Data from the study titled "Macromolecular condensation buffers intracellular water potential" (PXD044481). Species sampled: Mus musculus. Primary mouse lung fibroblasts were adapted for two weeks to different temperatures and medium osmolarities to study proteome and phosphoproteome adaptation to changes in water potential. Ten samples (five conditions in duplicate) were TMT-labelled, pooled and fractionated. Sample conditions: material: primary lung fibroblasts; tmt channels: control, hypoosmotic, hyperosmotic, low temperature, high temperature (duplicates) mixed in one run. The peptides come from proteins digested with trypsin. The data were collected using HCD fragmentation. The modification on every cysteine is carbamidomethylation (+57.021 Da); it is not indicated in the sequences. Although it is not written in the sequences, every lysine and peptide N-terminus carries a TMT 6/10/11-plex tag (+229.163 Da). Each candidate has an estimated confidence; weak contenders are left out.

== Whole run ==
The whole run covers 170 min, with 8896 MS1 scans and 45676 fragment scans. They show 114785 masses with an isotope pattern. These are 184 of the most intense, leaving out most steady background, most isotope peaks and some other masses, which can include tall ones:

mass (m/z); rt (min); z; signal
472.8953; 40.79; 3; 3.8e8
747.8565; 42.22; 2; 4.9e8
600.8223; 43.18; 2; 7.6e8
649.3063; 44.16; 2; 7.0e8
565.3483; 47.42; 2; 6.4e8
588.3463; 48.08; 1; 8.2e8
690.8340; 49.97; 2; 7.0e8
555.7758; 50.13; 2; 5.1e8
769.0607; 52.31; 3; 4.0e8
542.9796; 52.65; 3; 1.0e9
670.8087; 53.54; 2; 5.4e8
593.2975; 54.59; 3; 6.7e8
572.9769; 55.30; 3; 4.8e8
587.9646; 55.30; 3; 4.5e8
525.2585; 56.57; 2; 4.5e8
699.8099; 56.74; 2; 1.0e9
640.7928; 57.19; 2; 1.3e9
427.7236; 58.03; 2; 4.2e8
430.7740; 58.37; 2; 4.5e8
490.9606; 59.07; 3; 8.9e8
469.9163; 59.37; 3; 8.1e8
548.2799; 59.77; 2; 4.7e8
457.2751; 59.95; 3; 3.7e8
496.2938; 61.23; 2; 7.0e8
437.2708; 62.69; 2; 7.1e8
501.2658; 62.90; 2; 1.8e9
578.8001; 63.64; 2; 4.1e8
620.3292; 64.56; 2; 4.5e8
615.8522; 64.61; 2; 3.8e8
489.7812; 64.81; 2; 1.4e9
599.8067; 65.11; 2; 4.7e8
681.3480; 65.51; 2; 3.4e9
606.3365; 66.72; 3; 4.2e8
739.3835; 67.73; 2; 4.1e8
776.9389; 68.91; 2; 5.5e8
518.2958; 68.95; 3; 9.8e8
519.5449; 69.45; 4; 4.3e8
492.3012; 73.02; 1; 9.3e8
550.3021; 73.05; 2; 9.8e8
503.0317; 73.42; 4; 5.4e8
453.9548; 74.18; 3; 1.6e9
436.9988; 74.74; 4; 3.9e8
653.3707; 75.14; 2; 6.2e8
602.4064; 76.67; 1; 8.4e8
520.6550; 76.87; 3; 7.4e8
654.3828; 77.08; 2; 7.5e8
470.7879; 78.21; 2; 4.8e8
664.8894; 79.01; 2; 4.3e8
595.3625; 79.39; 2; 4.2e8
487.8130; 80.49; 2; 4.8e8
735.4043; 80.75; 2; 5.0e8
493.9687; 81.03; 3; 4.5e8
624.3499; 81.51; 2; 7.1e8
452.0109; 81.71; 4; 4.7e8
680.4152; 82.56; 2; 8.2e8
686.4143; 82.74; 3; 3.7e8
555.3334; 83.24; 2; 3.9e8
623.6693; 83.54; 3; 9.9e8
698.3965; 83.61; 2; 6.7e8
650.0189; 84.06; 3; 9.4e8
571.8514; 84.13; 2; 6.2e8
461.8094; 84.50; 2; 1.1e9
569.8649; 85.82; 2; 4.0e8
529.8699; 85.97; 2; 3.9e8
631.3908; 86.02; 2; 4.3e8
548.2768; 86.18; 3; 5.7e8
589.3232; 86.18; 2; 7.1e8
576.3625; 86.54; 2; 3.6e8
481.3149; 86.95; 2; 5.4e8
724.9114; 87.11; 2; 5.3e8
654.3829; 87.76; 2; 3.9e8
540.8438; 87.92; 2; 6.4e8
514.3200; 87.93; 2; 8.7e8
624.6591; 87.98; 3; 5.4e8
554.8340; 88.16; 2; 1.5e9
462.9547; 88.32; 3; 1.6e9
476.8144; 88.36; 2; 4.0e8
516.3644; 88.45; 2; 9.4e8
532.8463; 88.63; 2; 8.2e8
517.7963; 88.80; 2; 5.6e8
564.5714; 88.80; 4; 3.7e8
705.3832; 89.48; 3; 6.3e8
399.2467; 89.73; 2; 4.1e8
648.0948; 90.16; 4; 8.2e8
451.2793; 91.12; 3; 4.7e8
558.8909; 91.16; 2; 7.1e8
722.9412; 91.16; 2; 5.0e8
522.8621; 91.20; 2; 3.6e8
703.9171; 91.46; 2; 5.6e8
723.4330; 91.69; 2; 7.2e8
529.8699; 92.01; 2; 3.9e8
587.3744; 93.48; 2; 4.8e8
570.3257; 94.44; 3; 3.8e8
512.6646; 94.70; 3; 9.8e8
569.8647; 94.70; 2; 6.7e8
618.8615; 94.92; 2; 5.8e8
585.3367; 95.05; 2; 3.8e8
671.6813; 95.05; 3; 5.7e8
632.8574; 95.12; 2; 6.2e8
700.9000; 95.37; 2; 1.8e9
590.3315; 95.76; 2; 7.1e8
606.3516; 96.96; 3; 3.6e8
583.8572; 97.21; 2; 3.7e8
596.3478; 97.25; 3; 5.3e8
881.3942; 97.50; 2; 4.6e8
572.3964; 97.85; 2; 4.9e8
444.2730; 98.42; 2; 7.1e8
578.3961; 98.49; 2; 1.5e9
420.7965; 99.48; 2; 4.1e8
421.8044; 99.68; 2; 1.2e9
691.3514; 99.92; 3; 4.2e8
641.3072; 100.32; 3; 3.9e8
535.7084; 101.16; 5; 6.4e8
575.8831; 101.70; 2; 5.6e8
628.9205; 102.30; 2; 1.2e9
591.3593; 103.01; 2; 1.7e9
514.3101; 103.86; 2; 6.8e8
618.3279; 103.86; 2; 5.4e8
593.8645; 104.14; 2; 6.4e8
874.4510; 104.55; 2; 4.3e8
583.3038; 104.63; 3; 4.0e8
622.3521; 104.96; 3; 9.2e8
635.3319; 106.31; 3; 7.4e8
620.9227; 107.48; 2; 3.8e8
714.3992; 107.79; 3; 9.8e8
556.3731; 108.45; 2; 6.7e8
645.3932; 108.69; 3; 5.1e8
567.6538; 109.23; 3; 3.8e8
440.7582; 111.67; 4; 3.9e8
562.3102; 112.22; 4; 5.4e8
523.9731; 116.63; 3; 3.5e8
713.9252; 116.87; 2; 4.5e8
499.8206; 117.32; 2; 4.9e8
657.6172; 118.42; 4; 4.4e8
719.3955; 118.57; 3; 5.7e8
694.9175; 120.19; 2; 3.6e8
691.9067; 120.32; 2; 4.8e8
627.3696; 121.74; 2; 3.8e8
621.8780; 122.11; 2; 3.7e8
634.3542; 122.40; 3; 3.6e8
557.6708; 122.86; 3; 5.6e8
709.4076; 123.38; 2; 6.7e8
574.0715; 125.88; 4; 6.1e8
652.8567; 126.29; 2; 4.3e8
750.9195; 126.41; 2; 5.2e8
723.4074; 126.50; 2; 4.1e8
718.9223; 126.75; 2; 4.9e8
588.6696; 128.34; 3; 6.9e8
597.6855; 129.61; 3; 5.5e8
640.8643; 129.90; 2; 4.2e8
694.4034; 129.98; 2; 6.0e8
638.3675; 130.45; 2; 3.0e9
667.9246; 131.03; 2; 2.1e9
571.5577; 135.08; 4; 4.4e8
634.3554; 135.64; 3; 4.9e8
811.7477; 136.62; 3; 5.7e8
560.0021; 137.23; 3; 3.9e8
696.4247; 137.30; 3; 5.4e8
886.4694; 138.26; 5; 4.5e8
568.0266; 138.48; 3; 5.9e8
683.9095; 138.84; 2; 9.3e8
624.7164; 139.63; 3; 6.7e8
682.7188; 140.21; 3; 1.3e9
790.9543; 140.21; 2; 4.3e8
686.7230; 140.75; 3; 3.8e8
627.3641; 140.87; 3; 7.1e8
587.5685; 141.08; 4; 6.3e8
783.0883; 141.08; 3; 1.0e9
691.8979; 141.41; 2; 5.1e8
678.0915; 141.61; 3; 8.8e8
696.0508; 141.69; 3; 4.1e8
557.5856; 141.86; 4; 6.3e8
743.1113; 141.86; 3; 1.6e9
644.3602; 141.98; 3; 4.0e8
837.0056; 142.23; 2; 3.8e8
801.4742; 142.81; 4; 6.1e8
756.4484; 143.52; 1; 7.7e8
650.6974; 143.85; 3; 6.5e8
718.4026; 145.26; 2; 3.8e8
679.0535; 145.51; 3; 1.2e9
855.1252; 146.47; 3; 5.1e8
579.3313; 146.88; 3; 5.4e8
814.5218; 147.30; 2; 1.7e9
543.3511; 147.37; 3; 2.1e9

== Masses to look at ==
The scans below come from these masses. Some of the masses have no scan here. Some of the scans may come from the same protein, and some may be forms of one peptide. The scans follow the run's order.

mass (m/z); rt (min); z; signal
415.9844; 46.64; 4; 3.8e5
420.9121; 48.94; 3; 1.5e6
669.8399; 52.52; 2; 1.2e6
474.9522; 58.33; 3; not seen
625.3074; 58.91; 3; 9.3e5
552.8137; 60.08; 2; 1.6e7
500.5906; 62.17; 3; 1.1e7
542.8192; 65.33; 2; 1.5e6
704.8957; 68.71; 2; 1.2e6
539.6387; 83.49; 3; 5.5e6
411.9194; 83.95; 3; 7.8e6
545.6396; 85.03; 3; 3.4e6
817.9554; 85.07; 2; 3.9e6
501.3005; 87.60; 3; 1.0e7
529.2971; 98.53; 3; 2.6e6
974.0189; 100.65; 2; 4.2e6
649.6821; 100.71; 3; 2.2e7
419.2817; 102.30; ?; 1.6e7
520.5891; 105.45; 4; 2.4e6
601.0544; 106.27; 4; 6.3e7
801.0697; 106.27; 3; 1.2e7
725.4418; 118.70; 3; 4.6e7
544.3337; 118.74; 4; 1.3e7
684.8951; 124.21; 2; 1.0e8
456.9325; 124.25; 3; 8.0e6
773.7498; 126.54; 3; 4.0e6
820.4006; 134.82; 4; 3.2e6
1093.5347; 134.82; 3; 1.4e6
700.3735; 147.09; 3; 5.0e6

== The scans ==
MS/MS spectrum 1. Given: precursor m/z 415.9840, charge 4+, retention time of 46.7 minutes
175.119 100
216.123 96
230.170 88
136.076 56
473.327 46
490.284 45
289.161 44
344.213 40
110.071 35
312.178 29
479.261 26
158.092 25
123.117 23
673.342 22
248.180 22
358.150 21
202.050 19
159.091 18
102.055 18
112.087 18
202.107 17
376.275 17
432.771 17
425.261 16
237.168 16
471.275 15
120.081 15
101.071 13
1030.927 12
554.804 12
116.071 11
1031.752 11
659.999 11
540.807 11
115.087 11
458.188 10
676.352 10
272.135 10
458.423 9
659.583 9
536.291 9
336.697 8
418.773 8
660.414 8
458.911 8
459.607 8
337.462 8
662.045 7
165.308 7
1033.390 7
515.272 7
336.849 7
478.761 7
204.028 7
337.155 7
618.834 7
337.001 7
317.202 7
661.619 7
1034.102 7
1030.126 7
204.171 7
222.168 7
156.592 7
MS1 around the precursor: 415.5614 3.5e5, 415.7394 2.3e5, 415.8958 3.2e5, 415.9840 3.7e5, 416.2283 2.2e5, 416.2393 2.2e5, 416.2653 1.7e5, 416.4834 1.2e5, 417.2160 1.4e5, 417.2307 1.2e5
Plausible peptides:
* NYKDEQLHR (very strong)
Fragment annotation:
m/z 101.071: Imm-Q
m/z 102.055: Imm-E
m/z 110.071: Imm-H
m/z 112.087: Imm-R-NH3
m/z 136.076: Imm-Y
m/z 156.592: y(2)++
m/z 158.092: y(1)-NH3
m/z 175.119: y(1)
m/z 230.170: intact tag
m/z 312.178: y(2)
m/z 344.213: b(1)
m/z 425.261: y(3)
m/z 432.771: b(3)++
m/z 490.284: b(4)++
m/z 536.291: y(4)-NH3
m/z 554.804: b(5)++
m/z 618.834: b(6)++

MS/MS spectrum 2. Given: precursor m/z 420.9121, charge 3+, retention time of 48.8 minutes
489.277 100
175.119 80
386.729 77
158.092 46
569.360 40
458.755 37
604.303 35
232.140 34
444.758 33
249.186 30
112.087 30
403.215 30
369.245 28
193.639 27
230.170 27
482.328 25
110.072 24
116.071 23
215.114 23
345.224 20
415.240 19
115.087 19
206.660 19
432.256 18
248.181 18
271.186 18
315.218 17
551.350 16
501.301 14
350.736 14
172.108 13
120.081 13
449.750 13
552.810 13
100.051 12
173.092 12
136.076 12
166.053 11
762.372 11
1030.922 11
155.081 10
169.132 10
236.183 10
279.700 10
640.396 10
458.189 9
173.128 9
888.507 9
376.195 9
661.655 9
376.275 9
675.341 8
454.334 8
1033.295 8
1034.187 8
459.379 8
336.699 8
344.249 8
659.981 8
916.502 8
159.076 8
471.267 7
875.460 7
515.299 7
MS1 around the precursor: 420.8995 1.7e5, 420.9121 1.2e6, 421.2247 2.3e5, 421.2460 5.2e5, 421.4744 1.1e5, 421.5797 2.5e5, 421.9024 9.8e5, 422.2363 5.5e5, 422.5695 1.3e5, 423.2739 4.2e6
Plausible peptides:
* RLSADGSLGR (very strong)
Fragment annotation:
m/z 112.087: Imm-R-NH3
m/z 158.092: y(1)-NH3
m/z 159.076: internal SA
m/z 175.119: y(1)
m/z 193.639: b(1)++
m/z 215.114: y(2)-NH3
m/z 230.170: intact tag
m/z 232.140: y(2)
m/z 345.224: y(3)
m/z 386.729: b(5)++
m/z 415.240: b(6)++
m/z 432.256: y(4)
m/z 449.750: b(7)-H2O++
m/z 458.755: b(7)++
m/z 471.267: y(5)-H2O
m/z 482.328: b(2)-NH3
m/z 489.277: y(5)
m/z 515.299: b(8)++
m/z 569.360: b(3)-NH3
m/z 604.303: y(6)
m/z 640.396: b(4)-NH3
m/z 675.341: y(7)
m/z 762.372: y(8)
m/z 875.460: y(9)
m/z 888.507: a(7)
m/z 916.502: b(7)

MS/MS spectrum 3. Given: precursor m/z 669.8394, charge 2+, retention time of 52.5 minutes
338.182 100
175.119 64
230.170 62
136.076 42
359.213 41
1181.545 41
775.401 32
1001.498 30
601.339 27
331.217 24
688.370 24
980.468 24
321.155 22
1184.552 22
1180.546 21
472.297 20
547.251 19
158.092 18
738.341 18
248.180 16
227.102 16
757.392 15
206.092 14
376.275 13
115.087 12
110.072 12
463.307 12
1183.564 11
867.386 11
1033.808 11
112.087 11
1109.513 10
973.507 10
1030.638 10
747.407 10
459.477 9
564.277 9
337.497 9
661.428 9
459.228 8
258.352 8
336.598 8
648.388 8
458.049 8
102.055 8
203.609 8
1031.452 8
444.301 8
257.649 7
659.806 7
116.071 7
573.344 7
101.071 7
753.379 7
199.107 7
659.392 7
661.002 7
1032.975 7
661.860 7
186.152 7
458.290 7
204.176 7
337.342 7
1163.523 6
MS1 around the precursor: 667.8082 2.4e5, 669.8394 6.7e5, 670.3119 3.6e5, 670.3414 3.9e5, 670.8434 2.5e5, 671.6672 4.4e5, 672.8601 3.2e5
Plausible peptides:
* EIESSPQ[Deamidated]YR (very strong)
Fragment annotation:
m/z 102.055: Imm-E
m/z 112.087: Imm-R-NH3
m/z 136.076: Imm-Y
m/z 158.092: y(1)-NH3
m/z 175.119: y(1)
m/z 199.107: internal PQ[Deamidated]-CO
m/z 227.102: internal PQ[Deamidated]
m/z 230.170: intact tag
m/z 321.155: y(2)-NH3
m/z 331.217: a(1)
m/z 338.182: y(2)
m/z 359.213: b(1)
m/z 444.301: a(2)
m/z 472.297: b(2)
m/z 547.251: y(4)-NH3
m/z 564.277: y(4)
m/z 573.344: a(3)
m/z 601.339: b(3)
m/z 688.370: b(4)
m/z 738.341: y(6)
m/z 747.407: a(5)
m/z 757.392: b(5)-H2O
m/z 775.401: b(5)
m/z 867.386: y(7)
m/z 973.507: a(7)
m/z 980.468: y(8)
m/z 1001.498: b(7)

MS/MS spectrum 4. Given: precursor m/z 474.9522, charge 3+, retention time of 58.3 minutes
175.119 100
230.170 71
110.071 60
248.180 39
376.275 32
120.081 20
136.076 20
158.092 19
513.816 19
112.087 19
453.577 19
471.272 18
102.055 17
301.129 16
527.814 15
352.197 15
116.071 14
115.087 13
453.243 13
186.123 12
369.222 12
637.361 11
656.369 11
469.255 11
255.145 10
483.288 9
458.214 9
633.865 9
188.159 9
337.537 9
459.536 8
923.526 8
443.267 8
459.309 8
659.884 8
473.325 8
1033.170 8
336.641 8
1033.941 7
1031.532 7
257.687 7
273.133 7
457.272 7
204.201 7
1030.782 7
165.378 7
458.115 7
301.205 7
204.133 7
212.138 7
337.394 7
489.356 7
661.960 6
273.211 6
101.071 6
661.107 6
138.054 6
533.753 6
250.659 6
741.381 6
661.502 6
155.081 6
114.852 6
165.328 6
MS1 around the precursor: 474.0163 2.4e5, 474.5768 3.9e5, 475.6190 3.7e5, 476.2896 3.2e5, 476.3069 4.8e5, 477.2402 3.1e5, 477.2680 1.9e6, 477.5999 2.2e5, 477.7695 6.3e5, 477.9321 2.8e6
Plausible peptides:
* GGRPGLSSLPPR (strong)
Fragment annotation:
m/z 112.087: Imm-R-NH3
m/z 158.092: y(1)-NH3
m/z 175.119: y(1)
m/z 230.170: intact tag
m/z 250.659: b(3)++
m/z 255.145: y(2)-NH3
m/z 352.197: y(3)-NH3
m/z 369.222: y(3)
m/z 471.272: b(8)++
m/z 483.288: b(3)-NH3
m/z 527.814: b(9)++
m/z 637.361: b(5)-NH3
m/z 656.369: y(6)
m/z 923.526: y(9)

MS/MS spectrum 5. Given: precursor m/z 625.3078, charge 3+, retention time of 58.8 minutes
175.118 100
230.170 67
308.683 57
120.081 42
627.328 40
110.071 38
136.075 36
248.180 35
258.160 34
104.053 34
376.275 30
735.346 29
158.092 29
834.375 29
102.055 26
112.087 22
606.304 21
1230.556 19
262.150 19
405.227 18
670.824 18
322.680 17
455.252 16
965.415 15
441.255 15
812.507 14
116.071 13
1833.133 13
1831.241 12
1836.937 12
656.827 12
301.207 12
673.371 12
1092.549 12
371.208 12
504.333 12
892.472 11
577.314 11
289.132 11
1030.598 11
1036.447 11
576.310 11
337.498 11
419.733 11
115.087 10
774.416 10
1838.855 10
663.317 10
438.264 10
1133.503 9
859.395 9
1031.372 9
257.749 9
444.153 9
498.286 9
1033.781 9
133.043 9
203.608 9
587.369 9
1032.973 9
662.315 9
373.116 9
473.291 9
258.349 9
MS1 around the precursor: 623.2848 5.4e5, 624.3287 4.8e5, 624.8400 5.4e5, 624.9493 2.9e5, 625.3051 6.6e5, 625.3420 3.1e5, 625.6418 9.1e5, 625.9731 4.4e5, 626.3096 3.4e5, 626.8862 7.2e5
Plausible peptides:
* EREPPAMGNEEVMR (very strong)
Fragment annotation:
m/z 102.055: Imm-E
m/z 104.053: Imm-M
m/z 112.087: Imm-R-NH3
m/z 158.092: y(1)-NH3
m/z 175.118: y(1)
m/z 230.170: intact tag
m/z 258.160: b(2)++
m/z 289.132: y(2)-NH3
m/z 322.680: b(3)++
m/z 371.208: b(4)++
m/z 405.227: y(3)
m/z 419.733: b(5)++
m/z 455.252: b(6)++
m/z 498.286: b(2)-NH3
m/z 606.304: b(9)++
m/z 627.328: b(3)-NH3
m/z 662.315: b(10)-NH3++
m/z 663.317: y(5)
m/z 670.824: b(10)++
m/z 735.346: b(11)++
m/z 834.375: y(7)
m/z 892.472: b(6)-NH3
m/z 965.415: y(8)
m/z 1036.447: y(9)
m/z 1133.503: y(10)
m/z 1230.556: y(11)

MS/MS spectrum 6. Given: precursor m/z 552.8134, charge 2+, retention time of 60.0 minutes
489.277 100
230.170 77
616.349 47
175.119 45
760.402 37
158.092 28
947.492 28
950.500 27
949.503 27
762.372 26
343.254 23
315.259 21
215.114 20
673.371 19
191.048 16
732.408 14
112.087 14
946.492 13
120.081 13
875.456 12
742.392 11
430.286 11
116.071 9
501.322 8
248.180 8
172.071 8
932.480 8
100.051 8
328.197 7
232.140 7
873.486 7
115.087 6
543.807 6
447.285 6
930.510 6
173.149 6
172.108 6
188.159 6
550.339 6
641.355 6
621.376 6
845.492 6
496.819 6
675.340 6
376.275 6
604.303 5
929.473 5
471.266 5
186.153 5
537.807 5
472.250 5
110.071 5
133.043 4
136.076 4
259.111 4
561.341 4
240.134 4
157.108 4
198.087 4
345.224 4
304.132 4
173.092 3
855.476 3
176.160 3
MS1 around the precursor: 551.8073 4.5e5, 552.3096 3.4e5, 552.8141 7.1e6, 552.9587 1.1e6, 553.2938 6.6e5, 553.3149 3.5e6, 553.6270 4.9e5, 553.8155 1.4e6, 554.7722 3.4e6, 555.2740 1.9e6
Compared with scan 2, the neutral mass is about 156.10 Da lighter. Recurring here: that scan's y(1), y(2), y(3), y(5), y(6), y(7) and y(8). Shifted by that mass: scan 2's b(7) to 760.402 (b(6) here).
Plausible peptides:
* LSADGSLGR (very strong)
Fragment annotation:
m/z 112.087: Imm-R-NH3
m/z 157.108: y(1)-H2O
m/z 158.092: y(1)-NH3
m/z 175.119: y(1)
m/z 215.114: y(2)-NH3
m/z 230.170: intact tag
m/z 232.140: y(2)
m/z 315.259: a(1)
m/z 328.197: y(3)-NH3
m/z 343.254: b(1)
m/z 345.224: y(3)
m/z 430.286: b(2)
m/z 471.266: y(5)-H2O
m/z 472.250: y(5)-NH3
m/z 489.277: y(5)
m/z 501.322: b(3)
m/z 543.807: p-H2O++
m/z 604.303: y(6)
m/z 616.349: b(4)
m/z 673.371: b(5)
m/z 675.340: y(7)
m/z 732.408: a(6)
m/z 742.392: b(6)-H2O
m/z 760.402: b(6)
m/z 762.372: y(8)
m/z 845.492: a(7)
m/z 855.476: b(7)-H2O
m/z 873.486: b(7)
m/z 930.510: b(8)

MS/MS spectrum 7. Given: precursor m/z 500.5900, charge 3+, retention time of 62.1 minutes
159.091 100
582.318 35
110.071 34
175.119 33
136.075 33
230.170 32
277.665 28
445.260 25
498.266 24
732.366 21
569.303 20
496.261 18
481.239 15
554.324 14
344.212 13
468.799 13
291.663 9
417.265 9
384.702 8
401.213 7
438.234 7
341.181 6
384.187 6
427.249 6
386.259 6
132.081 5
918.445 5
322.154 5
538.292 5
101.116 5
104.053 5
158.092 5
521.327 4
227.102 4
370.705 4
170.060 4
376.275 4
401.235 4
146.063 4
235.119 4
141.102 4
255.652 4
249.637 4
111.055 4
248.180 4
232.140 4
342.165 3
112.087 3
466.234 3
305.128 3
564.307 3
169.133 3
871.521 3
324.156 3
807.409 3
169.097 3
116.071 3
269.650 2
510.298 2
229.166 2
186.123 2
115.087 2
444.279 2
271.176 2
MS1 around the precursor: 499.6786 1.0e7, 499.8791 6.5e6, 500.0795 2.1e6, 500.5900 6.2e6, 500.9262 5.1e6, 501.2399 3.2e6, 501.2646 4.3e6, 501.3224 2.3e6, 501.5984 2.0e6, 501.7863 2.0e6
Plausible peptides:
* NTHWYAPPER (very strong)
Fragment annotation:
m/z 110.071: Imm-H
m/z 112.087: Imm-R-NH3
m/z 136.075: Imm-Y
m/z 141.102: internal AP-CO
m/z 158.092: y(1)-NH3
m/z 159.091: Imm-W
m/z 169.097: internal AP
m/z 175.119: y(1)
m/z 227.102: internal PE
m/z 230.170: intact tag
m/z 249.637: y(4)++
m/z 291.663: b(3)++
m/z 324.156: internal PPE
m/z 344.212: b(1)
m/z 384.187: y(3)-NH3
m/z 384.702: b(4)++
m/z 401.213: y(3)
m/z 417.265: a(2)
m/z 427.249: b(2)-H2O
m/z 445.260: b(2)
m/z 466.234: b(5)++
m/z 481.239: y(4)-NH3
m/z 498.266: y(4)
m/z 554.324: a(3)
m/z 564.307: b(3)-H2O
m/z 569.303: y(5)
m/z 582.318: b(3)
m/z 732.366: y(6)
m/z 918.445: y(7)

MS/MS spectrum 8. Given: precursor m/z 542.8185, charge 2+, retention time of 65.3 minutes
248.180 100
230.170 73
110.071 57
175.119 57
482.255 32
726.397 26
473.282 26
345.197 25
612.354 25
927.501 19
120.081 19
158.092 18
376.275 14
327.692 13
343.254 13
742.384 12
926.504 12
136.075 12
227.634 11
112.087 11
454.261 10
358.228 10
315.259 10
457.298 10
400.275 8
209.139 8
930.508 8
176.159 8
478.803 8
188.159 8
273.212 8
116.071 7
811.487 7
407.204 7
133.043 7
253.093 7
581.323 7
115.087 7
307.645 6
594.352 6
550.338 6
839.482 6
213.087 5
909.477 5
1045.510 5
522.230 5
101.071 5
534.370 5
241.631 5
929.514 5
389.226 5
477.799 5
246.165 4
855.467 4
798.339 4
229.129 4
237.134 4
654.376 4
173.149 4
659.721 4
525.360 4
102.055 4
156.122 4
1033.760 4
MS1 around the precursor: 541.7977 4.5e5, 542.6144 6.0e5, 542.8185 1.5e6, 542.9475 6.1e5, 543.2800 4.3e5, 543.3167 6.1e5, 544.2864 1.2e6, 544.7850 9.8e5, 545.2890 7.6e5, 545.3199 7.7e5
Plausible peptides:
* LGPDNLAR (very strong)
Fragment annotation:
m/z 112.087: Imm-R-NH3
m/z 158.092: y(1)-NH3
m/z 175.119: y(1)
m/z 229.129: y(2)-NH3
m/z 230.170: intact tag
m/z 315.259: a(1)
m/z 343.254: b(1)
m/z 400.275: b(2)
m/z 473.282: y(4)
m/z 612.354: b(4)
m/z 726.397: b(5)
m/z 742.384: y(7)
m/z 811.487: a(6)
m/z 839.482: b(6)

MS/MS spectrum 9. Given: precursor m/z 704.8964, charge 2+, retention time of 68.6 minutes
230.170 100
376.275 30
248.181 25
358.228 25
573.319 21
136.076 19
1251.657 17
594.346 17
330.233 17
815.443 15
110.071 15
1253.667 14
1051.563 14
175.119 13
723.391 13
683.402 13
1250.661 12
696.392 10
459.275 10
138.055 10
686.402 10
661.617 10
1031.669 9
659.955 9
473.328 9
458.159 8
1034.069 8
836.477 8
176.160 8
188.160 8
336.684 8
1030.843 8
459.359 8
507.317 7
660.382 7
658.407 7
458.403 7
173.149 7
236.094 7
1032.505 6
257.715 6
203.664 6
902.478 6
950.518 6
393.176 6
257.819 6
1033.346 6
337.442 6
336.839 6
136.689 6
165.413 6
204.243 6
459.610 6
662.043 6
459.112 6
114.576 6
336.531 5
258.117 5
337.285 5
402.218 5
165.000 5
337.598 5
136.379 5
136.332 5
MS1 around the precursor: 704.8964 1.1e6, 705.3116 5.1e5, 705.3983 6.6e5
Plausible peptides:
* QTNIESMK (very strong)
Fragment annotation:
m/z 230.170: intact tag
m/z 330.233: a(1)
m/z 358.228: b(1)
m/z 376.275: y(1)
m/z 459.275: b(2)
m/z 507.317: y(2)
m/z 573.319: b(3)
m/z 594.346: y(3)
m/z 658.407: a(4)
m/z 686.402: b(4)
m/z 723.391: y(4)
m/z 815.443: b(5)
m/z 836.477: y(5)
m/z 902.478: b(6)
m/z 950.518: y(6)
m/z 1051.563: y(7)

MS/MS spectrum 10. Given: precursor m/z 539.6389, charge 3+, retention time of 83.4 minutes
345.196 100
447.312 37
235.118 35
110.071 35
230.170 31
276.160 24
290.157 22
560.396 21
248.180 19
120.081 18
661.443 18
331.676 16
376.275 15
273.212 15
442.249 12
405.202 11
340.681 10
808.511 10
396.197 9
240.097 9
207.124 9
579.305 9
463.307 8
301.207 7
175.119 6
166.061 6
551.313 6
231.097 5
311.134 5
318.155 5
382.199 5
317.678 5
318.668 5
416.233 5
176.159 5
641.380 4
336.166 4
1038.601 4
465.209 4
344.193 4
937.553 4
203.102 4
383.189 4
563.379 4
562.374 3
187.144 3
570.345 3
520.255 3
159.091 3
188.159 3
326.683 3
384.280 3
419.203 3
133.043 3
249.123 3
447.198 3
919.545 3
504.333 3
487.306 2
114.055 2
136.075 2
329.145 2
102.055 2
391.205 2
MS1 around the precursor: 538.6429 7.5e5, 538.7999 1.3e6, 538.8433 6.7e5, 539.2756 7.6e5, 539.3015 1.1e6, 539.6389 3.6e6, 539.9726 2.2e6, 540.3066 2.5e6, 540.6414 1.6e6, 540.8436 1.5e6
Plausible peptides:
* SPHEGYEVLK (moderate)
Fragment annotation:
m/z 102.055: Imm-E
m/z 110.071: Imm-H
m/z 136.075: Imm-Y
m/z 230.170: intact tag
m/z 276.160: b(3)++
m/z 331.676: b(4)-H2O++
m/z 340.681: b(4)++
m/z 376.275: y(1)
m/z 551.313: b(3)
m/z 919.545: y(6)-H2O
m/z 937.553: y(6)

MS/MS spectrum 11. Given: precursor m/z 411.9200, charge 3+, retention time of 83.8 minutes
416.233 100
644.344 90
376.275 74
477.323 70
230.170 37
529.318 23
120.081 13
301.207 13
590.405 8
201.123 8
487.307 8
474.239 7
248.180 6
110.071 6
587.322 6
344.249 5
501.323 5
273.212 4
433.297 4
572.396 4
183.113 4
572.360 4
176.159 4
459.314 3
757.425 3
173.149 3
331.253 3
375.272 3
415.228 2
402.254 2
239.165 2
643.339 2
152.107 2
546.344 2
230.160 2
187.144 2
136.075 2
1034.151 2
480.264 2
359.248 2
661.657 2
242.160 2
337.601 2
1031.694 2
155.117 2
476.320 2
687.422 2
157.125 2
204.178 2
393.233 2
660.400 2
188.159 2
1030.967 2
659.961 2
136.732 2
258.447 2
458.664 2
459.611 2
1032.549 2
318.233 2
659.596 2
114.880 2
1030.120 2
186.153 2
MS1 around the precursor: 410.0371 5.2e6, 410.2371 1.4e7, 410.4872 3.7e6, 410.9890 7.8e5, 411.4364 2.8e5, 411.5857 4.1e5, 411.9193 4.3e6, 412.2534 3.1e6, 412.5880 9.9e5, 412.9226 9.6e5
Plausible peptides:
* ADIDLTK (weak)
* ADLDITK (weak)
These differ only by I and L, which have the same mass.
Fragment annotation for the leading candidate:
m/z 230.160: y(2)-H2O++
m/z 230.170: intact tag
m/z 239.165: y(2)++
m/z 273.212: a(1)
m/z 301.207: b(1)
m/z 359.248: y(1)-NH3
m/z 376.275: y(1)
m/z 416.233: b(2)
m/z 459.314: y(2)-H2O
m/z 477.323: y(2)
m/z 501.323: a(3)
m/z 529.318: b(3)
m/z 572.396: y(3)-H2O
m/z 590.405: y(3)
m/z 644.344: b(4)
m/z 687.422: y(4)-H2O
m/z 757.425: b(5)

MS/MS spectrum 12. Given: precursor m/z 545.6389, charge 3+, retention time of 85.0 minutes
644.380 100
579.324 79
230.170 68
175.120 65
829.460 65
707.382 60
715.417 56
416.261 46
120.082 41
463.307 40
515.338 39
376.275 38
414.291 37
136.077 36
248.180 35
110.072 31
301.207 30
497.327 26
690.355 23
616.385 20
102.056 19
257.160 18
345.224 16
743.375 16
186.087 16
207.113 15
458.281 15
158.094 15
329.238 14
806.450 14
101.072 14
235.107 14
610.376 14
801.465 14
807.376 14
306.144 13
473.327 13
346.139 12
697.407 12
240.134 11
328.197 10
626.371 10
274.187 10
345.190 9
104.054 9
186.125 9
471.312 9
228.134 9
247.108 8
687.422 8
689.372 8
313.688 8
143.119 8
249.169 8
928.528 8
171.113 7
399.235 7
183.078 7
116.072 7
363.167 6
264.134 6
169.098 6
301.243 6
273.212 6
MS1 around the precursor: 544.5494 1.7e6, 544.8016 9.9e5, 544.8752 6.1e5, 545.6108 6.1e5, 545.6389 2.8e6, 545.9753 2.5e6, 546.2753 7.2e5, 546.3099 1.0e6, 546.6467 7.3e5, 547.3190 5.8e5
Plausible peptides:
* ALTEANVQYAAVR (very strong)
Fragment annotation:
m/z 101.072: Imm-Q
m/z 102.056: Imm-E
m/z 136.077: Imm-Y
m/z 143.119: internal AV-CO
m/z 158.094: y(1)-NH3
m/z 171.113: internal AV
m/z 175.120: y(1)
m/z 186.087: internal AN
m/z 207.113: internal YA-CO
m/z 228.134: internal VQ
m/z 230.170: intact tag
m/z 235.107: internal YA
m/z 257.160: y(2)-NH3
m/z 273.212: a(1)
m/z 274.187: y(2)
m/z 301.207: b(1)
m/z 306.144: internal YAA
m/z 328.197: y(3)-NH3
m/z 345.224: y(3)
m/z 363.167: internal QYA
m/z 399.235: y(4)-NH3
m/z 414.291: b(2)
m/z 416.261: y(4)
m/z 497.327: b(3)-H2O
m/z 515.338: b(3)
m/z 579.324: y(5)
m/z 616.385: a(4)
m/z 626.371: b(4)-H2O
m/z 644.380: b(4)
m/z 687.422: a(5)
m/z 690.355: y(6)-NH3
m/z 697.407: b(5)-H2O
m/z 707.382: y(6)
m/z 715.417: b(5)
m/z 801.465: a(6)
m/z 806.450: y(7)
m/z 829.460: b(6)
m/z 928.528: b(7)

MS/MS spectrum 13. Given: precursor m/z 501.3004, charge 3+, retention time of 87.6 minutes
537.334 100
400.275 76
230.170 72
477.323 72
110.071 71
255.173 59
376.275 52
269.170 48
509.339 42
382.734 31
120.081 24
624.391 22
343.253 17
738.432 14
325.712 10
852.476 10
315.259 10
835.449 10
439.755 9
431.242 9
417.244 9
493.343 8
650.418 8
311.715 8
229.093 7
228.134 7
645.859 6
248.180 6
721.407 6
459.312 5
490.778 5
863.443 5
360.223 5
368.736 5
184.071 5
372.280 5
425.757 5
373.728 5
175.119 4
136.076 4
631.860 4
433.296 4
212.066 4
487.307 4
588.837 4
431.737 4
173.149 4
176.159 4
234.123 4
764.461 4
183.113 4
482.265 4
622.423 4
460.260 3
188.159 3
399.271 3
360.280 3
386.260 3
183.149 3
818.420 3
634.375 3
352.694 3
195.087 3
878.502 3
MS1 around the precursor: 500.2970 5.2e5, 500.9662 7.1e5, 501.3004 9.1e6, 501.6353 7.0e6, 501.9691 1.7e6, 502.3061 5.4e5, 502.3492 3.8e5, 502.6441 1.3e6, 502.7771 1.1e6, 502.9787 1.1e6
Plausible peptides:
* LGHLNNFTK (very strong)
Fragment annotation:
m/z 110.071: Imm-H
m/z 120.081: Imm-F
m/z 195.087: internal GH
m/z 228.134: internal LN
m/z 229.093: internal NN
m/z 230.170: intact tag
m/z 269.170: b(3)++
m/z 315.259: a(1)
m/z 325.712: b(4)++
m/z 343.253: b(1)
m/z 372.280: a(2)
m/z 373.728: b(5)-H2O++
m/z 376.275: y(1)
m/z 382.734: b(5)++
m/z 400.275: b(2)
m/z 431.242: b(6)-NH3++
m/z 439.755: b(6)++
m/z 459.312: y(2)-H2O
m/z 477.323: y(2)
m/z 509.339: a(3)
m/z 537.334: b(3)
m/z 622.423: a(4)
m/z 624.391: y(3)
m/z 650.418: b(4)
m/z 721.407: y(4)-NH3
m/z 738.432: y(4)
m/z 764.461: b(5)
m/z 835.449: y(5)-NH3
m/z 852.476: y(5)
m/z 878.502: b(6)

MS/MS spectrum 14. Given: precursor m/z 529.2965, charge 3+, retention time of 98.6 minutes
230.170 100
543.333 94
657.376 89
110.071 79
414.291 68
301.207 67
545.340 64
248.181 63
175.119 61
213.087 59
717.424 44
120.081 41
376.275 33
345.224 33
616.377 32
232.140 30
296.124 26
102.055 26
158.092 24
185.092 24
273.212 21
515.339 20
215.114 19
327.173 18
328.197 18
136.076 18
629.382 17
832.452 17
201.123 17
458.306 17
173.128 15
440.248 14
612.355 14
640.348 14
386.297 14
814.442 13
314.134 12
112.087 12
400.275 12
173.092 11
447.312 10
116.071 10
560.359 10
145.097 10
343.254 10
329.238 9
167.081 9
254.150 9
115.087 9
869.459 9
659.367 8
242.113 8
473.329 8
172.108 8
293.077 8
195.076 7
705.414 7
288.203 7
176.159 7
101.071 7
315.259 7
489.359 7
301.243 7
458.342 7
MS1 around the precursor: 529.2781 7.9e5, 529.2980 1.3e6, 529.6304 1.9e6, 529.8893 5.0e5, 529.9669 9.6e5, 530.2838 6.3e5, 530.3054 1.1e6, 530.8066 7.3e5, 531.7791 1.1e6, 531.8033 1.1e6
Plausible peptides:
* ALENPDTASLLGR (very strong)
Fragment annotation:
m/z 102.055: Imm-E
m/z 112.087: Imm-R-NH3
m/z 145.097: internal TA-CO
m/z 158.092: y(1)-NH3
m/z 173.092: internal TA
m/z 173.128: internal SL-CO
m/z 175.119: y(1)
m/z 185.092: internal PD-CO
m/z 201.123: internal SL
m/z 213.087: internal PD
m/z 215.114: y(2)-NH3
m/z 230.170: intact tag
m/z 232.140: y(2)
m/z 273.212: a(1)
m/z 296.124: internal PDT-H2O
m/z 301.207: b(1)
m/z 314.134: internal PDT
m/z 328.197: y(3)-NH3
m/z 345.224: y(3)
m/z 386.297: a(2)
m/z 414.291: b(2)
m/z 458.306: y(4)
m/z 515.339: a(3)
m/z 543.333: b(3)
m/z 545.340: y(5)
m/z 616.377: y(6)
m/z 629.382: a(4)
m/z 640.348: b(4)-NH3
m/z 657.376: b(4)
m/z 717.424: y(7)
m/z 814.442: y(8)-H2O
m/z 832.452: y(8)
m/z 869.459: b(6)

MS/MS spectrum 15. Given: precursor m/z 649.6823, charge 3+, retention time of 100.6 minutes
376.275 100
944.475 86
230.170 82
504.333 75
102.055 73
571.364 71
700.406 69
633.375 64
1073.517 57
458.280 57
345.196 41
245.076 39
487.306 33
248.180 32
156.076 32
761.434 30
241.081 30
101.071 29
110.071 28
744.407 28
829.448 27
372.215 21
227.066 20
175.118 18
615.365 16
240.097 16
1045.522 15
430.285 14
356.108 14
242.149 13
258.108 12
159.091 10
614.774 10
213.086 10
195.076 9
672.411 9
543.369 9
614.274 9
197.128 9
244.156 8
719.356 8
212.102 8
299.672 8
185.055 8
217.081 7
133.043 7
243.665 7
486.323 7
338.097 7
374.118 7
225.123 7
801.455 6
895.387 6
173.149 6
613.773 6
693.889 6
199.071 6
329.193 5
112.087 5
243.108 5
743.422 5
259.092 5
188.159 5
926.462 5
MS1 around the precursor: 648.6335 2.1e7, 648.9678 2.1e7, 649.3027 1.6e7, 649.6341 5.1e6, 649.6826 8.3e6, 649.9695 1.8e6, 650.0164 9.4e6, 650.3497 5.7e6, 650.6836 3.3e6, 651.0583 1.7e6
Plausible peptides:
* DLLEEDELQEQK (very strong)
Fragment annotation:
m/z 101.071: Imm-Q
m/z 102.055: Imm-E
m/z 217.081: internal ED-CO
m/z 227.066: internal ED-H2O
m/z 230.170: intact tag
m/z 240.097: internal QE-H2O
m/z 241.081: internal EE-H2O
m/z 242.149: internal LQ
m/z 244.156: y(2)-NH3++
m/z 245.076: internal ED
m/z 258.108: internal QE
m/z 259.092: internal EE
m/z 345.196: b(1)
m/z 356.108: internal EED-H2O
m/z 372.215: y(4)-H2O++
m/z 374.118: internal EED
m/z 376.275: y(1)
m/z 430.285: a(2)
m/z 458.280: b(2)
m/z 486.323: y(2)-H2O
m/z 487.306: y(2)-NH3
m/z 504.333: y(2)
m/z 543.369: a(3)
m/z 571.364: b(3)
m/z 615.365: y(3)-H2O
m/z 633.375: y(3)
m/z 672.411: a(4)
m/z 700.406: b(4)
m/z 743.422: y(4)-H2O
m/z 744.407: y(4)-NH3
m/z 761.434: y(4)
m/z 801.455: a(5)
m/z 829.448: b(5)
m/z 926.462: b(6)-H2O
m/z 944.475: b(6)
m/z 1045.522: a(7)
m/z 1073.517: b(7)

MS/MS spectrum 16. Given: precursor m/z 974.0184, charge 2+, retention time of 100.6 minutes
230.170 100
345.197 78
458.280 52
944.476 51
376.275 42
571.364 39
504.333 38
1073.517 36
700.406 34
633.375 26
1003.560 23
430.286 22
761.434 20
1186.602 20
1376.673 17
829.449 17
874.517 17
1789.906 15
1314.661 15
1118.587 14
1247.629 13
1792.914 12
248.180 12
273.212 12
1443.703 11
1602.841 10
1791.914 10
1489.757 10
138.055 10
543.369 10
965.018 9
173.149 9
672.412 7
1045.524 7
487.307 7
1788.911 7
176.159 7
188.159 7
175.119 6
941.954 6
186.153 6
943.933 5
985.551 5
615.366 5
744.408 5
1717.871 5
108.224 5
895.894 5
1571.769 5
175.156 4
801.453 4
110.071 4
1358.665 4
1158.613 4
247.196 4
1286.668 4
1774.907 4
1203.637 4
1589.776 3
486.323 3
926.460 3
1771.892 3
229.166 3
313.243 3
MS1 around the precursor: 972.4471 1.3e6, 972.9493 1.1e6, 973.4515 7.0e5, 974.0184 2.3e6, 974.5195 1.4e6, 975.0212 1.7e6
Same neutral mass as scan 15, in a different charge state and at about the same time. The peaks in common include scan 15's b(4), b(5), b(6), b(7), y(1), y(2), y(3) and y(4).
Plausible peptides:
* DLLEEDELQEQK (very strong)
Fragment annotation:
m/z 230.170: intact tag
m/z 345.197: b(1)
m/z 376.275: y(1)
m/z 430.286: a(2)
m/z 458.280: b(2)
m/z 486.323: y(2)-H2O
m/z 487.307: y(2)-NH3
m/z 504.333: y(2)
m/z 543.369: a(3)
m/z 571.364: b(3)
m/z 615.366: y(3)-H2O
m/z 633.375: y(3)
m/z 672.412: a(4)
m/z 700.406: b(4)
m/z 744.408: y(4)-NH3
m/z 761.434: y(4)
m/z 801.453: a(5)
m/z 829.449: b(5)
m/z 874.517: y(5)
m/z 926.460: b(6)-H2O
m/z 944.476: b(6)
m/z 965.018: p-H2O++
m/z 985.551: y(6)-H2O
m/z 1003.560: y(6)
m/z 1045.524: a(7)
m/z 1073.517: b(7)
m/z 1118.587: y(7)
m/z 1158.613: a(8)
m/z 1186.602: b(8)
m/z 1247.629: y(8)
m/z 1286.668: a(9)
m/z 1314.661: b(9)
m/z 1358.665: y(9)-H2O
m/z 1376.673: y(9)
m/z 1443.703: b(10)
m/z 1489.757: y(10)
m/z 1571.769: b(11)
m/z 1602.841: y(11)

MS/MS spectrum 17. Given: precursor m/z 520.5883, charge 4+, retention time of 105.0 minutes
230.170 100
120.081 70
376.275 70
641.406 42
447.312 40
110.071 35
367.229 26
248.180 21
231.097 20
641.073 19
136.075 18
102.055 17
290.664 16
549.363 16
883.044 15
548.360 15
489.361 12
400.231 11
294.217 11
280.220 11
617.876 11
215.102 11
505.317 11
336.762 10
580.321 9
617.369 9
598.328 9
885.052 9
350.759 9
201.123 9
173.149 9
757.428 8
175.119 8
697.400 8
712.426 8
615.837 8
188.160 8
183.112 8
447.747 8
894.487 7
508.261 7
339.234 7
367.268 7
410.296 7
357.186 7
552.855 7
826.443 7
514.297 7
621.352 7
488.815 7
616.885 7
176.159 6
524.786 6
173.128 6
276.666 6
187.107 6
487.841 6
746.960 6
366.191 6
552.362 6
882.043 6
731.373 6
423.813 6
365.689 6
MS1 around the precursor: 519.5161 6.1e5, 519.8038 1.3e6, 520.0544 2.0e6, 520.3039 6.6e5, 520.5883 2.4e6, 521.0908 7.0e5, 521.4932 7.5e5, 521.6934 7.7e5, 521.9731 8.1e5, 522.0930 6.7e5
Plausible peptides:
* KLFEEQLKK (very strong)
Fragment annotation:
m/z 102.055: Imm-E
m/z 120.081: Imm-F
m/z 230.170: intact tag
m/z 294.217: b(1)++
m/z 350.759: b(2)++
m/z 367.268: y(2)++
m/z 376.275: y(1)
m/z 423.813: y(3)++
m/z 487.841: y(4)++
m/z 488.815: b(4)++
m/z 552.362: y(5)++
m/z 616.885: y(6)++
m/z 617.369: b(6)++
m/z 617.876: b(6)++ iso1
m/z 746.960: y(8)++

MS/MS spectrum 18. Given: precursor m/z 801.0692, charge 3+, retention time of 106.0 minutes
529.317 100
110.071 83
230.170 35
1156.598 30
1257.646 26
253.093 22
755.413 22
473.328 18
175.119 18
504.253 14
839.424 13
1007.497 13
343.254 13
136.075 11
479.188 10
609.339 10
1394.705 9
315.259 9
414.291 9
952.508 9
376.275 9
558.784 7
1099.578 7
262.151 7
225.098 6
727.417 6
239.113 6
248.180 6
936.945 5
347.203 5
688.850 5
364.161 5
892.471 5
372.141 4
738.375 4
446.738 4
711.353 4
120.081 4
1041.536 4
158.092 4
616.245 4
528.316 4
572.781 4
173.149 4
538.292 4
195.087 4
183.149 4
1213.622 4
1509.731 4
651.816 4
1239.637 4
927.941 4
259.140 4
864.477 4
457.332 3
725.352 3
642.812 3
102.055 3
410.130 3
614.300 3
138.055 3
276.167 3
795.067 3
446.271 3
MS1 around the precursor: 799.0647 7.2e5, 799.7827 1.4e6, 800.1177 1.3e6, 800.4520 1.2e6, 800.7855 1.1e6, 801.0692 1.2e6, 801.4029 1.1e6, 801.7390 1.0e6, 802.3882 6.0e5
Plausible peptides:
* IADPEHDHTGFLTEYVATR (very strong)
Fragment annotation:
m/z 102.055: Imm-E
m/z 110.071: Imm-H
m/z 120.081: Imm-F
m/z 136.075: Imm-Y
m/z 158.092: y(1)-NH3
m/z 175.119: y(1)
m/z 225.098: internal HD-CO
m/z 230.170: intact tag
m/z 239.113: internal HT
m/z 253.093: internal HD
m/z 259.140: y(2)-NH3
m/z 276.167: y(2)
m/z 315.259: a(1)
m/z 343.254: b(1)
m/z 347.203: y(3)
m/z 364.161: internal PEH
m/z 414.291: b(2)
m/z 446.271: y(4)
m/z 446.738: b(6)++
m/z 479.188: internal DPEH
m/z 504.253: b(7)++
m/z 529.317: b(3)
m/z 572.781: b(8)++
m/z 609.339: y(5)
m/z 614.300: b(9)-H2O++
m/z 616.245: internal PEHDH
m/z 642.812: b(10)-H2O++
m/z 651.816: b(10)++
m/z 688.850: y(12)-H2O++
m/z 725.352: b(11)++
m/z 727.417: a(5)
m/z 738.375: y(6)
m/z 755.413: b(5)
m/z 795.067: p-H2O+++
m/z 839.424: y(7)
m/z 864.477: a(6)
m/z 892.471: b(6)
m/z 927.941: y(16)-H2O++
m/z 936.945: y(16)++
m/z 952.508: y(8)
m/z 1007.497: b(7)
m/z 1099.578: y(9)
m/z 1156.598: y(10)
m/z 1239.637: y(11)-H2O
m/z 1257.646: y(11)
m/z 1394.705: y(12)
m/z 1509.731: y(13)

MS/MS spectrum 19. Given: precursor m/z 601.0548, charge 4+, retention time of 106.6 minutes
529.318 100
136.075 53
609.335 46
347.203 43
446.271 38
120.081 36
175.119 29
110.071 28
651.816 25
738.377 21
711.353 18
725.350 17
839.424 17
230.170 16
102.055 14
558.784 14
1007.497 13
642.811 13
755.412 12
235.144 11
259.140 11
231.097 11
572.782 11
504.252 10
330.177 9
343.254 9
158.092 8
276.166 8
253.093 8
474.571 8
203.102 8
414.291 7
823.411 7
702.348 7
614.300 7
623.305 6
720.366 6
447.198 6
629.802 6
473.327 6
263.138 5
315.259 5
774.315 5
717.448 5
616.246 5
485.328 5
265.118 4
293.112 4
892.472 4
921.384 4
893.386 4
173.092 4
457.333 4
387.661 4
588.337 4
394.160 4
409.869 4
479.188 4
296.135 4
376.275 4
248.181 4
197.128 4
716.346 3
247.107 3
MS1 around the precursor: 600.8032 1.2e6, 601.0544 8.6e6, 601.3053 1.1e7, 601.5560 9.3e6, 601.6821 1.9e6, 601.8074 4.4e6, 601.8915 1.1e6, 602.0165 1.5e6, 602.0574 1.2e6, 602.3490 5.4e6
Same neutral mass as scan 18, in a different charge state. The peaks in common include that scan's b(11)++, y(1), y(2), y(3), y(4), y(5), y(6) and y(7).
Plausible peptides:
* IADPEHDHTGFLTEYVATR (very strong)
Fragment annotation:
m/z 102.055: Imm-E
m/z 110.071: Imm-H
m/z 120.081: Imm-F
m/z 136.075: Imm-Y
m/z 158.092: y(1)-NH3
m/z 173.092: internal AT
m/z 175.119: y(1)
m/z 203.102: internal TE-CO
m/z 230.170: intact tag
m/z 231.097: internal TE
m/z 235.144: internal YV-CO
m/z 253.093: internal HD
m/z 259.140: y(2)-NH3
m/z 263.138: internal YV
m/z 265.118: internal EY-CO
m/z 276.166: y(2)
m/z 293.112: internal EY
m/z 296.135: internal HTG
m/z 315.259: a(1)
m/z 330.177: y(3)-NH3
m/z 343.254: b(1)
m/z 347.203: y(3)
m/z 394.160: internal TEY
m/z 414.291: b(2)
m/z 446.271: y(4)
m/z 479.188: internal DPEH
m/z 504.252: b(7)++
m/z 529.318: b(3)
m/z 572.782: b(8)++
m/z 609.335: y(5)
m/z 614.300: b(9)-H2O++
m/z 616.246: internal PEHDH
m/z 623.305: b(9)++
m/z 642.811: b(10)-H2O++
m/z 651.816: b(10)++
m/z 716.346: b(11)-H2O++
m/z 720.366: y(6)-H2O
m/z 725.350: b(11)++
m/z 738.377: y(6)
m/z 755.412: b(5)
m/z 823.411: b(13)-H2O++
m/z 839.424: y(7)
m/z 892.472: b(6)
m/z 1007.497: b(7)

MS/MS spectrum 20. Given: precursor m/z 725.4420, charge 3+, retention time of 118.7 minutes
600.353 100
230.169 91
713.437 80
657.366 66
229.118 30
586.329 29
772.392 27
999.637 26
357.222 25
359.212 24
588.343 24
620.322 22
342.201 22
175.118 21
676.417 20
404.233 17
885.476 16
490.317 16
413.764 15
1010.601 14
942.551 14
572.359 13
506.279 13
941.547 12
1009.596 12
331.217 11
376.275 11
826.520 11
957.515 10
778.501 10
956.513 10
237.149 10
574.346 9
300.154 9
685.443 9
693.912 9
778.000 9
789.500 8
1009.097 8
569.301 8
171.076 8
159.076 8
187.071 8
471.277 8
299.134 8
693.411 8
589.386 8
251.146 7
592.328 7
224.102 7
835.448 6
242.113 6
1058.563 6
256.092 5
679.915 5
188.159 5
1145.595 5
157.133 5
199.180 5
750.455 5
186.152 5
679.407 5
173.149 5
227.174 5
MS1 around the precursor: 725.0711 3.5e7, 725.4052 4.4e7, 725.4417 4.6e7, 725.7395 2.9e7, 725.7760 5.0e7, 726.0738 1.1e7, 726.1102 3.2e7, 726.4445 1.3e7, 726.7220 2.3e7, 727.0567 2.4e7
Plausible peptides:
* EFNPTKPLLSVNK (very strong)
Fragment annotation:
m/z 230.169: intact tag
m/z 237.149: y(2)-NH3++
m/z 331.217: a(1)
m/z 359.212: b(1)
m/z 376.275: y(1)
m/z 490.317: y(2)
m/z 506.279: b(2)
m/z 572.359: y(3)-NH3
m/z 588.343: b(6)++
m/z 589.386: y(3)
m/z 592.328: a(3)
m/z 620.322: b(3)
m/z 676.417: y(4)
m/z 693.411: b(8)++
m/z 693.912: b(8)++ iso1
m/z 778.000: y(10)++
m/z 778.501: y(10)++ iso1
m/z 789.500: y(5)
m/z 999.637: y(7)

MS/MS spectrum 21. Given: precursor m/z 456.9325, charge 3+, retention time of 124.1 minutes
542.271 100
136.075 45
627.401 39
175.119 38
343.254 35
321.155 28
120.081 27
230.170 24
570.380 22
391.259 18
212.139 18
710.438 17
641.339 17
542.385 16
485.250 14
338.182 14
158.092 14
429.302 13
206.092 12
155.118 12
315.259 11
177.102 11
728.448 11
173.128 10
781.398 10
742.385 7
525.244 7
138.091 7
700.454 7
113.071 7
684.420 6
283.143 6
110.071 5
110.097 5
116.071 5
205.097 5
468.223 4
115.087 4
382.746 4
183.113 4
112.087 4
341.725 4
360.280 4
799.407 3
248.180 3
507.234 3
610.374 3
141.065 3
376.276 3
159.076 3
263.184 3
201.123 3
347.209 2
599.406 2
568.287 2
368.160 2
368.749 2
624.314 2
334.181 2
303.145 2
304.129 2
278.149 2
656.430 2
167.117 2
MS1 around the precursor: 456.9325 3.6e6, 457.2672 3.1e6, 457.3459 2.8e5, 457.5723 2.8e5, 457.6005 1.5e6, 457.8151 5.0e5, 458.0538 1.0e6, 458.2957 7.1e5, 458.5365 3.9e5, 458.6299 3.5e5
Plausible peptides:
* LNLGTVGFYR (very strong)
Fragment annotation:
m/z 112.087: Imm-R-NH3
m/z 120.081: Imm-F
m/z 136.075: Imm-Y
m/z 141.065: internal GT-H2O
m/z 158.092: y(1)-NH3
m/z 159.076: internal GT
m/z 173.128: internal TV-CO
m/z 175.119: y(1)
m/z 177.102: internal GF-CO
m/z 183.113: internal TV-H2O
m/z 201.123: internal TV
m/z 205.097: internal GF
m/z 230.170: intact tag
m/z 315.259: a(1)
m/z 321.155: y(2)-NH3
m/z 338.182: y(2)
m/z 343.254: b(1)
m/z 368.160: internal GFY
m/z 429.302: a(2)
m/z 468.223: y(3)-NH3
m/z 485.250: y(3)
m/z 525.244: y(4)-NH3
m/z 542.271: y(4)
m/z 542.385: a(3)
m/z 570.380: b(3)
m/z 599.406: a(4)
m/z 610.374: b(4)-NH3
m/z 624.314: y(5)-NH3
m/z 627.401: b(4)
m/z 641.339: y(5)
m/z 700.454: a(5)
m/z 710.438: b(5)-H2O
m/z 728.448: b(5)
m/z 742.385: y(6)
m/z 781.398: y(7)-H2O
m/z 799.407: y(7)

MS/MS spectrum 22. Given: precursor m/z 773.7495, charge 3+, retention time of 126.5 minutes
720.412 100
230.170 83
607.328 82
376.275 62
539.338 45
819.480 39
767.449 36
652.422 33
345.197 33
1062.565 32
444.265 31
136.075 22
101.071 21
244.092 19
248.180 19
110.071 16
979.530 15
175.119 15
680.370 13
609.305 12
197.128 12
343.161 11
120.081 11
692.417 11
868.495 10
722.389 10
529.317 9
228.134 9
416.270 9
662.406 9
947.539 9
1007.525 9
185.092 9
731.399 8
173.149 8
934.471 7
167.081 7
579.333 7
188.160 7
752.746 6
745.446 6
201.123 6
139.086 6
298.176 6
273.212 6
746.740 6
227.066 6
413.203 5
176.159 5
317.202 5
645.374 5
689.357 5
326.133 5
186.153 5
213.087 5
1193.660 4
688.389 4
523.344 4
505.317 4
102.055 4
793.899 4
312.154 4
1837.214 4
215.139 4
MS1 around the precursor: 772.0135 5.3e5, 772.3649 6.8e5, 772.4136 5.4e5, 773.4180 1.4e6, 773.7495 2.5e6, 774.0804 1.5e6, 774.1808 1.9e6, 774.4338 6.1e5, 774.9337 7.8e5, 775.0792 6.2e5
Plausible peptides:
* DVYIVQDLM[Oxidation]ETDLYK (strong)
Fragment annotation:
m/z 101.071: Imm-Q
m/z 102.055: Imm-E
m/z 136.075: Imm-Y
m/z 228.134: internal VQ
m/z 230.170: intact tag
m/z 244.092: internal QD
m/z 317.202: a(1)
m/z 343.161: internal VQD
m/z 345.197: b(1)
m/z 376.275: y(1)
m/z 416.270: a(2)
m/z 444.265: b(2)
m/z 539.338: y(2)
m/z 579.333: a(3)
m/z 607.328: b(3)
m/z 652.422: y(3)
m/z 692.417: a(4)
m/z 720.412: b(4)
m/z 767.449: y(4)
m/z 819.480: b(5)
m/z 868.495: y(5)
m/z 947.539: b(6)
m/z 979.530: y(6)-H2O
m/z 1062.565: b(7)
m/z 1193.660: y(8)-CH4SO

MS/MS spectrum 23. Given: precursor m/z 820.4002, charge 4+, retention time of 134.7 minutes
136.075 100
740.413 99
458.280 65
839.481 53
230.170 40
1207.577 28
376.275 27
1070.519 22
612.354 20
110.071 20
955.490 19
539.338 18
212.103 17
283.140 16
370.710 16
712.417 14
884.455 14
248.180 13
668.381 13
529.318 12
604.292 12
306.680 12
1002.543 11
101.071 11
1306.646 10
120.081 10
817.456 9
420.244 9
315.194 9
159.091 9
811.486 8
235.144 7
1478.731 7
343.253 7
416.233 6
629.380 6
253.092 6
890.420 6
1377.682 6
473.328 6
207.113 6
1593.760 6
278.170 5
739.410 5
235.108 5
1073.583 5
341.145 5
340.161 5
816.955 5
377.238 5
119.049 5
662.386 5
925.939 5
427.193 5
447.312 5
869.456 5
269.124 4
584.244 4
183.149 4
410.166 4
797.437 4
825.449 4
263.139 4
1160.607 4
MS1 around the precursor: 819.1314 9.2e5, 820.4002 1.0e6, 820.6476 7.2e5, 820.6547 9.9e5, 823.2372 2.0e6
Plausible peptides:
* LDPGQVYASGPNAWDTAVHDASEEYK (strong)
Fragment annotation:
m/z 101.071: Imm-Q
m/z 110.071: Imm-H
m/z 136.075: Imm-Y
m/z 159.091: Imm-W
m/z 207.113: internal YA-CO
m/z 212.103: internal PN
m/z 230.170: intact tag
m/z 235.108: internal YA
m/z 235.144: internal VY-CO
m/z 253.092: internal HD
m/z 263.139: internal VY
m/z 269.124: internal GPN
m/z 283.140: internal PGQ
m/z 340.161: internal GPNA
m/z 343.253: b(1)
m/z 376.275: y(1)
m/z 458.280: b(2)
m/z 539.338: y(2)
m/z 584.244: internal PNAWD
m/z 604.292: y(8)++
m/z 612.354: b(4)
m/z 668.381: y(3)
m/z 712.417: a(5)
m/z 740.413: b(5)
m/z 811.486: a(6)
m/z 839.481: b(6)
m/z 884.455: y(5)
m/z 890.420: y(13)++
m/z 925.939: y(14)++
m/z 955.490: y(6)
m/z 1002.543: b(7)
m/z 1070.519: y(7)
m/z 1073.583: b(8)
m/z 1160.607: b(9)
m/z 1207.577: y(8)
m/z 1306.646: y(9)
m/z 1377.682: y(10)
m/z 1478.731: y(11)
m/z 1593.760: y(12)

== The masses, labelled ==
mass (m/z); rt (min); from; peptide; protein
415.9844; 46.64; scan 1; NYKDEQLHR; Rictor
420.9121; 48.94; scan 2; RLSADGSLGR; Rin1
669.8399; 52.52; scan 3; EIESSPQ[Deamidated]YR; Atxn2l
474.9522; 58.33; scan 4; GGRPGLSSLPPR; Atxn2l
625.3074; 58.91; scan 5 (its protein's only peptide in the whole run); EREPPAMGNEEVMR; Mideas (rests on one peptide)
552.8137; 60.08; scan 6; LSADGSLGR; Rin1
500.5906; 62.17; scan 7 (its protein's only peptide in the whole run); NTHWYAPPER; Cldnd1 (rests on one peptide)
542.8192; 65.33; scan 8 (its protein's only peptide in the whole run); LGPDNLAR; Tpgs1 (rests on one peptide)
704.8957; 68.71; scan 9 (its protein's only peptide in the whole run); QTNIESMK; Dnmt3a (rests on one peptide)
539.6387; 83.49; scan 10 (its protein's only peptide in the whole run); SPHEGYEVLK (uncertain); C1ql2, if the peptide is right (rests on one peptide)
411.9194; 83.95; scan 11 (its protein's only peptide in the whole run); ADIDLTK (I or L uncertain); Rps18 (or a close relative) (rests on one peptide)
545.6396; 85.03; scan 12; ALTEANVQYAAVR; Ptpn23
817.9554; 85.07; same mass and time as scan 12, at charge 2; ALTEANVQYAAVR; Ptpn23
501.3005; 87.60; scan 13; LGHLNNFTK; Rictor
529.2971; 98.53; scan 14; ALENPDTASLLGR; Ptpn23
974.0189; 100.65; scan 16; DLLEEDELQEQK; Ptpn23
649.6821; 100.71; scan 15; DLLEEDELQEQK; Ptpn23
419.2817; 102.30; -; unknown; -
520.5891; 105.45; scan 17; KLFEEQLKK; Ptpn23
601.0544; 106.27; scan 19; IADPEHDHTGFLTEYVATR; Mapk3
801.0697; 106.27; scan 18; IADPEHDHTGFLTEYVATR; Mapk3
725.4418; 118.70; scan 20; EFNPTKPLLSVNK; Atxn2l
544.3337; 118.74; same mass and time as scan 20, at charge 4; EFNPTKPLLSVNK; Atxn2l
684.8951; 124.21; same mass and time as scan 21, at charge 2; LNLGTVGFYR; Npepps
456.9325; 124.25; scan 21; LNLGTVGFYR; Npepps
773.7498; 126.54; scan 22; DVYIVQDLM[Oxidation]ETDLYK; Mapk3 (or a close relative)
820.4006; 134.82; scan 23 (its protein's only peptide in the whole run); LDPGQVYASGPNAWDTAVHDASEEYK; Tmem222 (rests on one peptide)
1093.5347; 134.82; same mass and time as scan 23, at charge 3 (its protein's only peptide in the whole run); LDPGQVYASGPNAWDTAVHDASEEYK; Tmem222 (rests on one peptide)
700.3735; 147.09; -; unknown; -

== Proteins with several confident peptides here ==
- Scans 1 and 13: 2 peptides of Rapamycin-insensitive companion of mTOR (Rictor, Q6QI06). These scans cover residues 57-65 and 564-572 of its 1708 residues.
- Scans 2 and 6: 2 peptides of Ras and Rab interactor 1 (Rin1, Q921Q7). These scans cover residues 444-453 of its 763 residues.
- Scans 3, 4 and 20: 3 peptides of Ataxin-2-like protein (Atxn2l, Q7TQH0). These scans cover residues 300-308, 369-380 and 668-680 of its 1049 residues.
- Scans 12, 14, 15, 16 and 17: 4 peptides of Tyrosine-protein phosphatase non-receptor type 23 (Ptpn23, Q6PB44). These scans cover residues 220-232, 461-472, 602-610 and 631-643 of its 1692 residues.
- Scans 18, 19 and 22: 2 peptides of Mitogen-activated protein kinase 3 (Mapk3, Q63844). These scans cover residues 118-132 and 191-209 of its 380 residues. 1 of the peptides could also come from a close relative.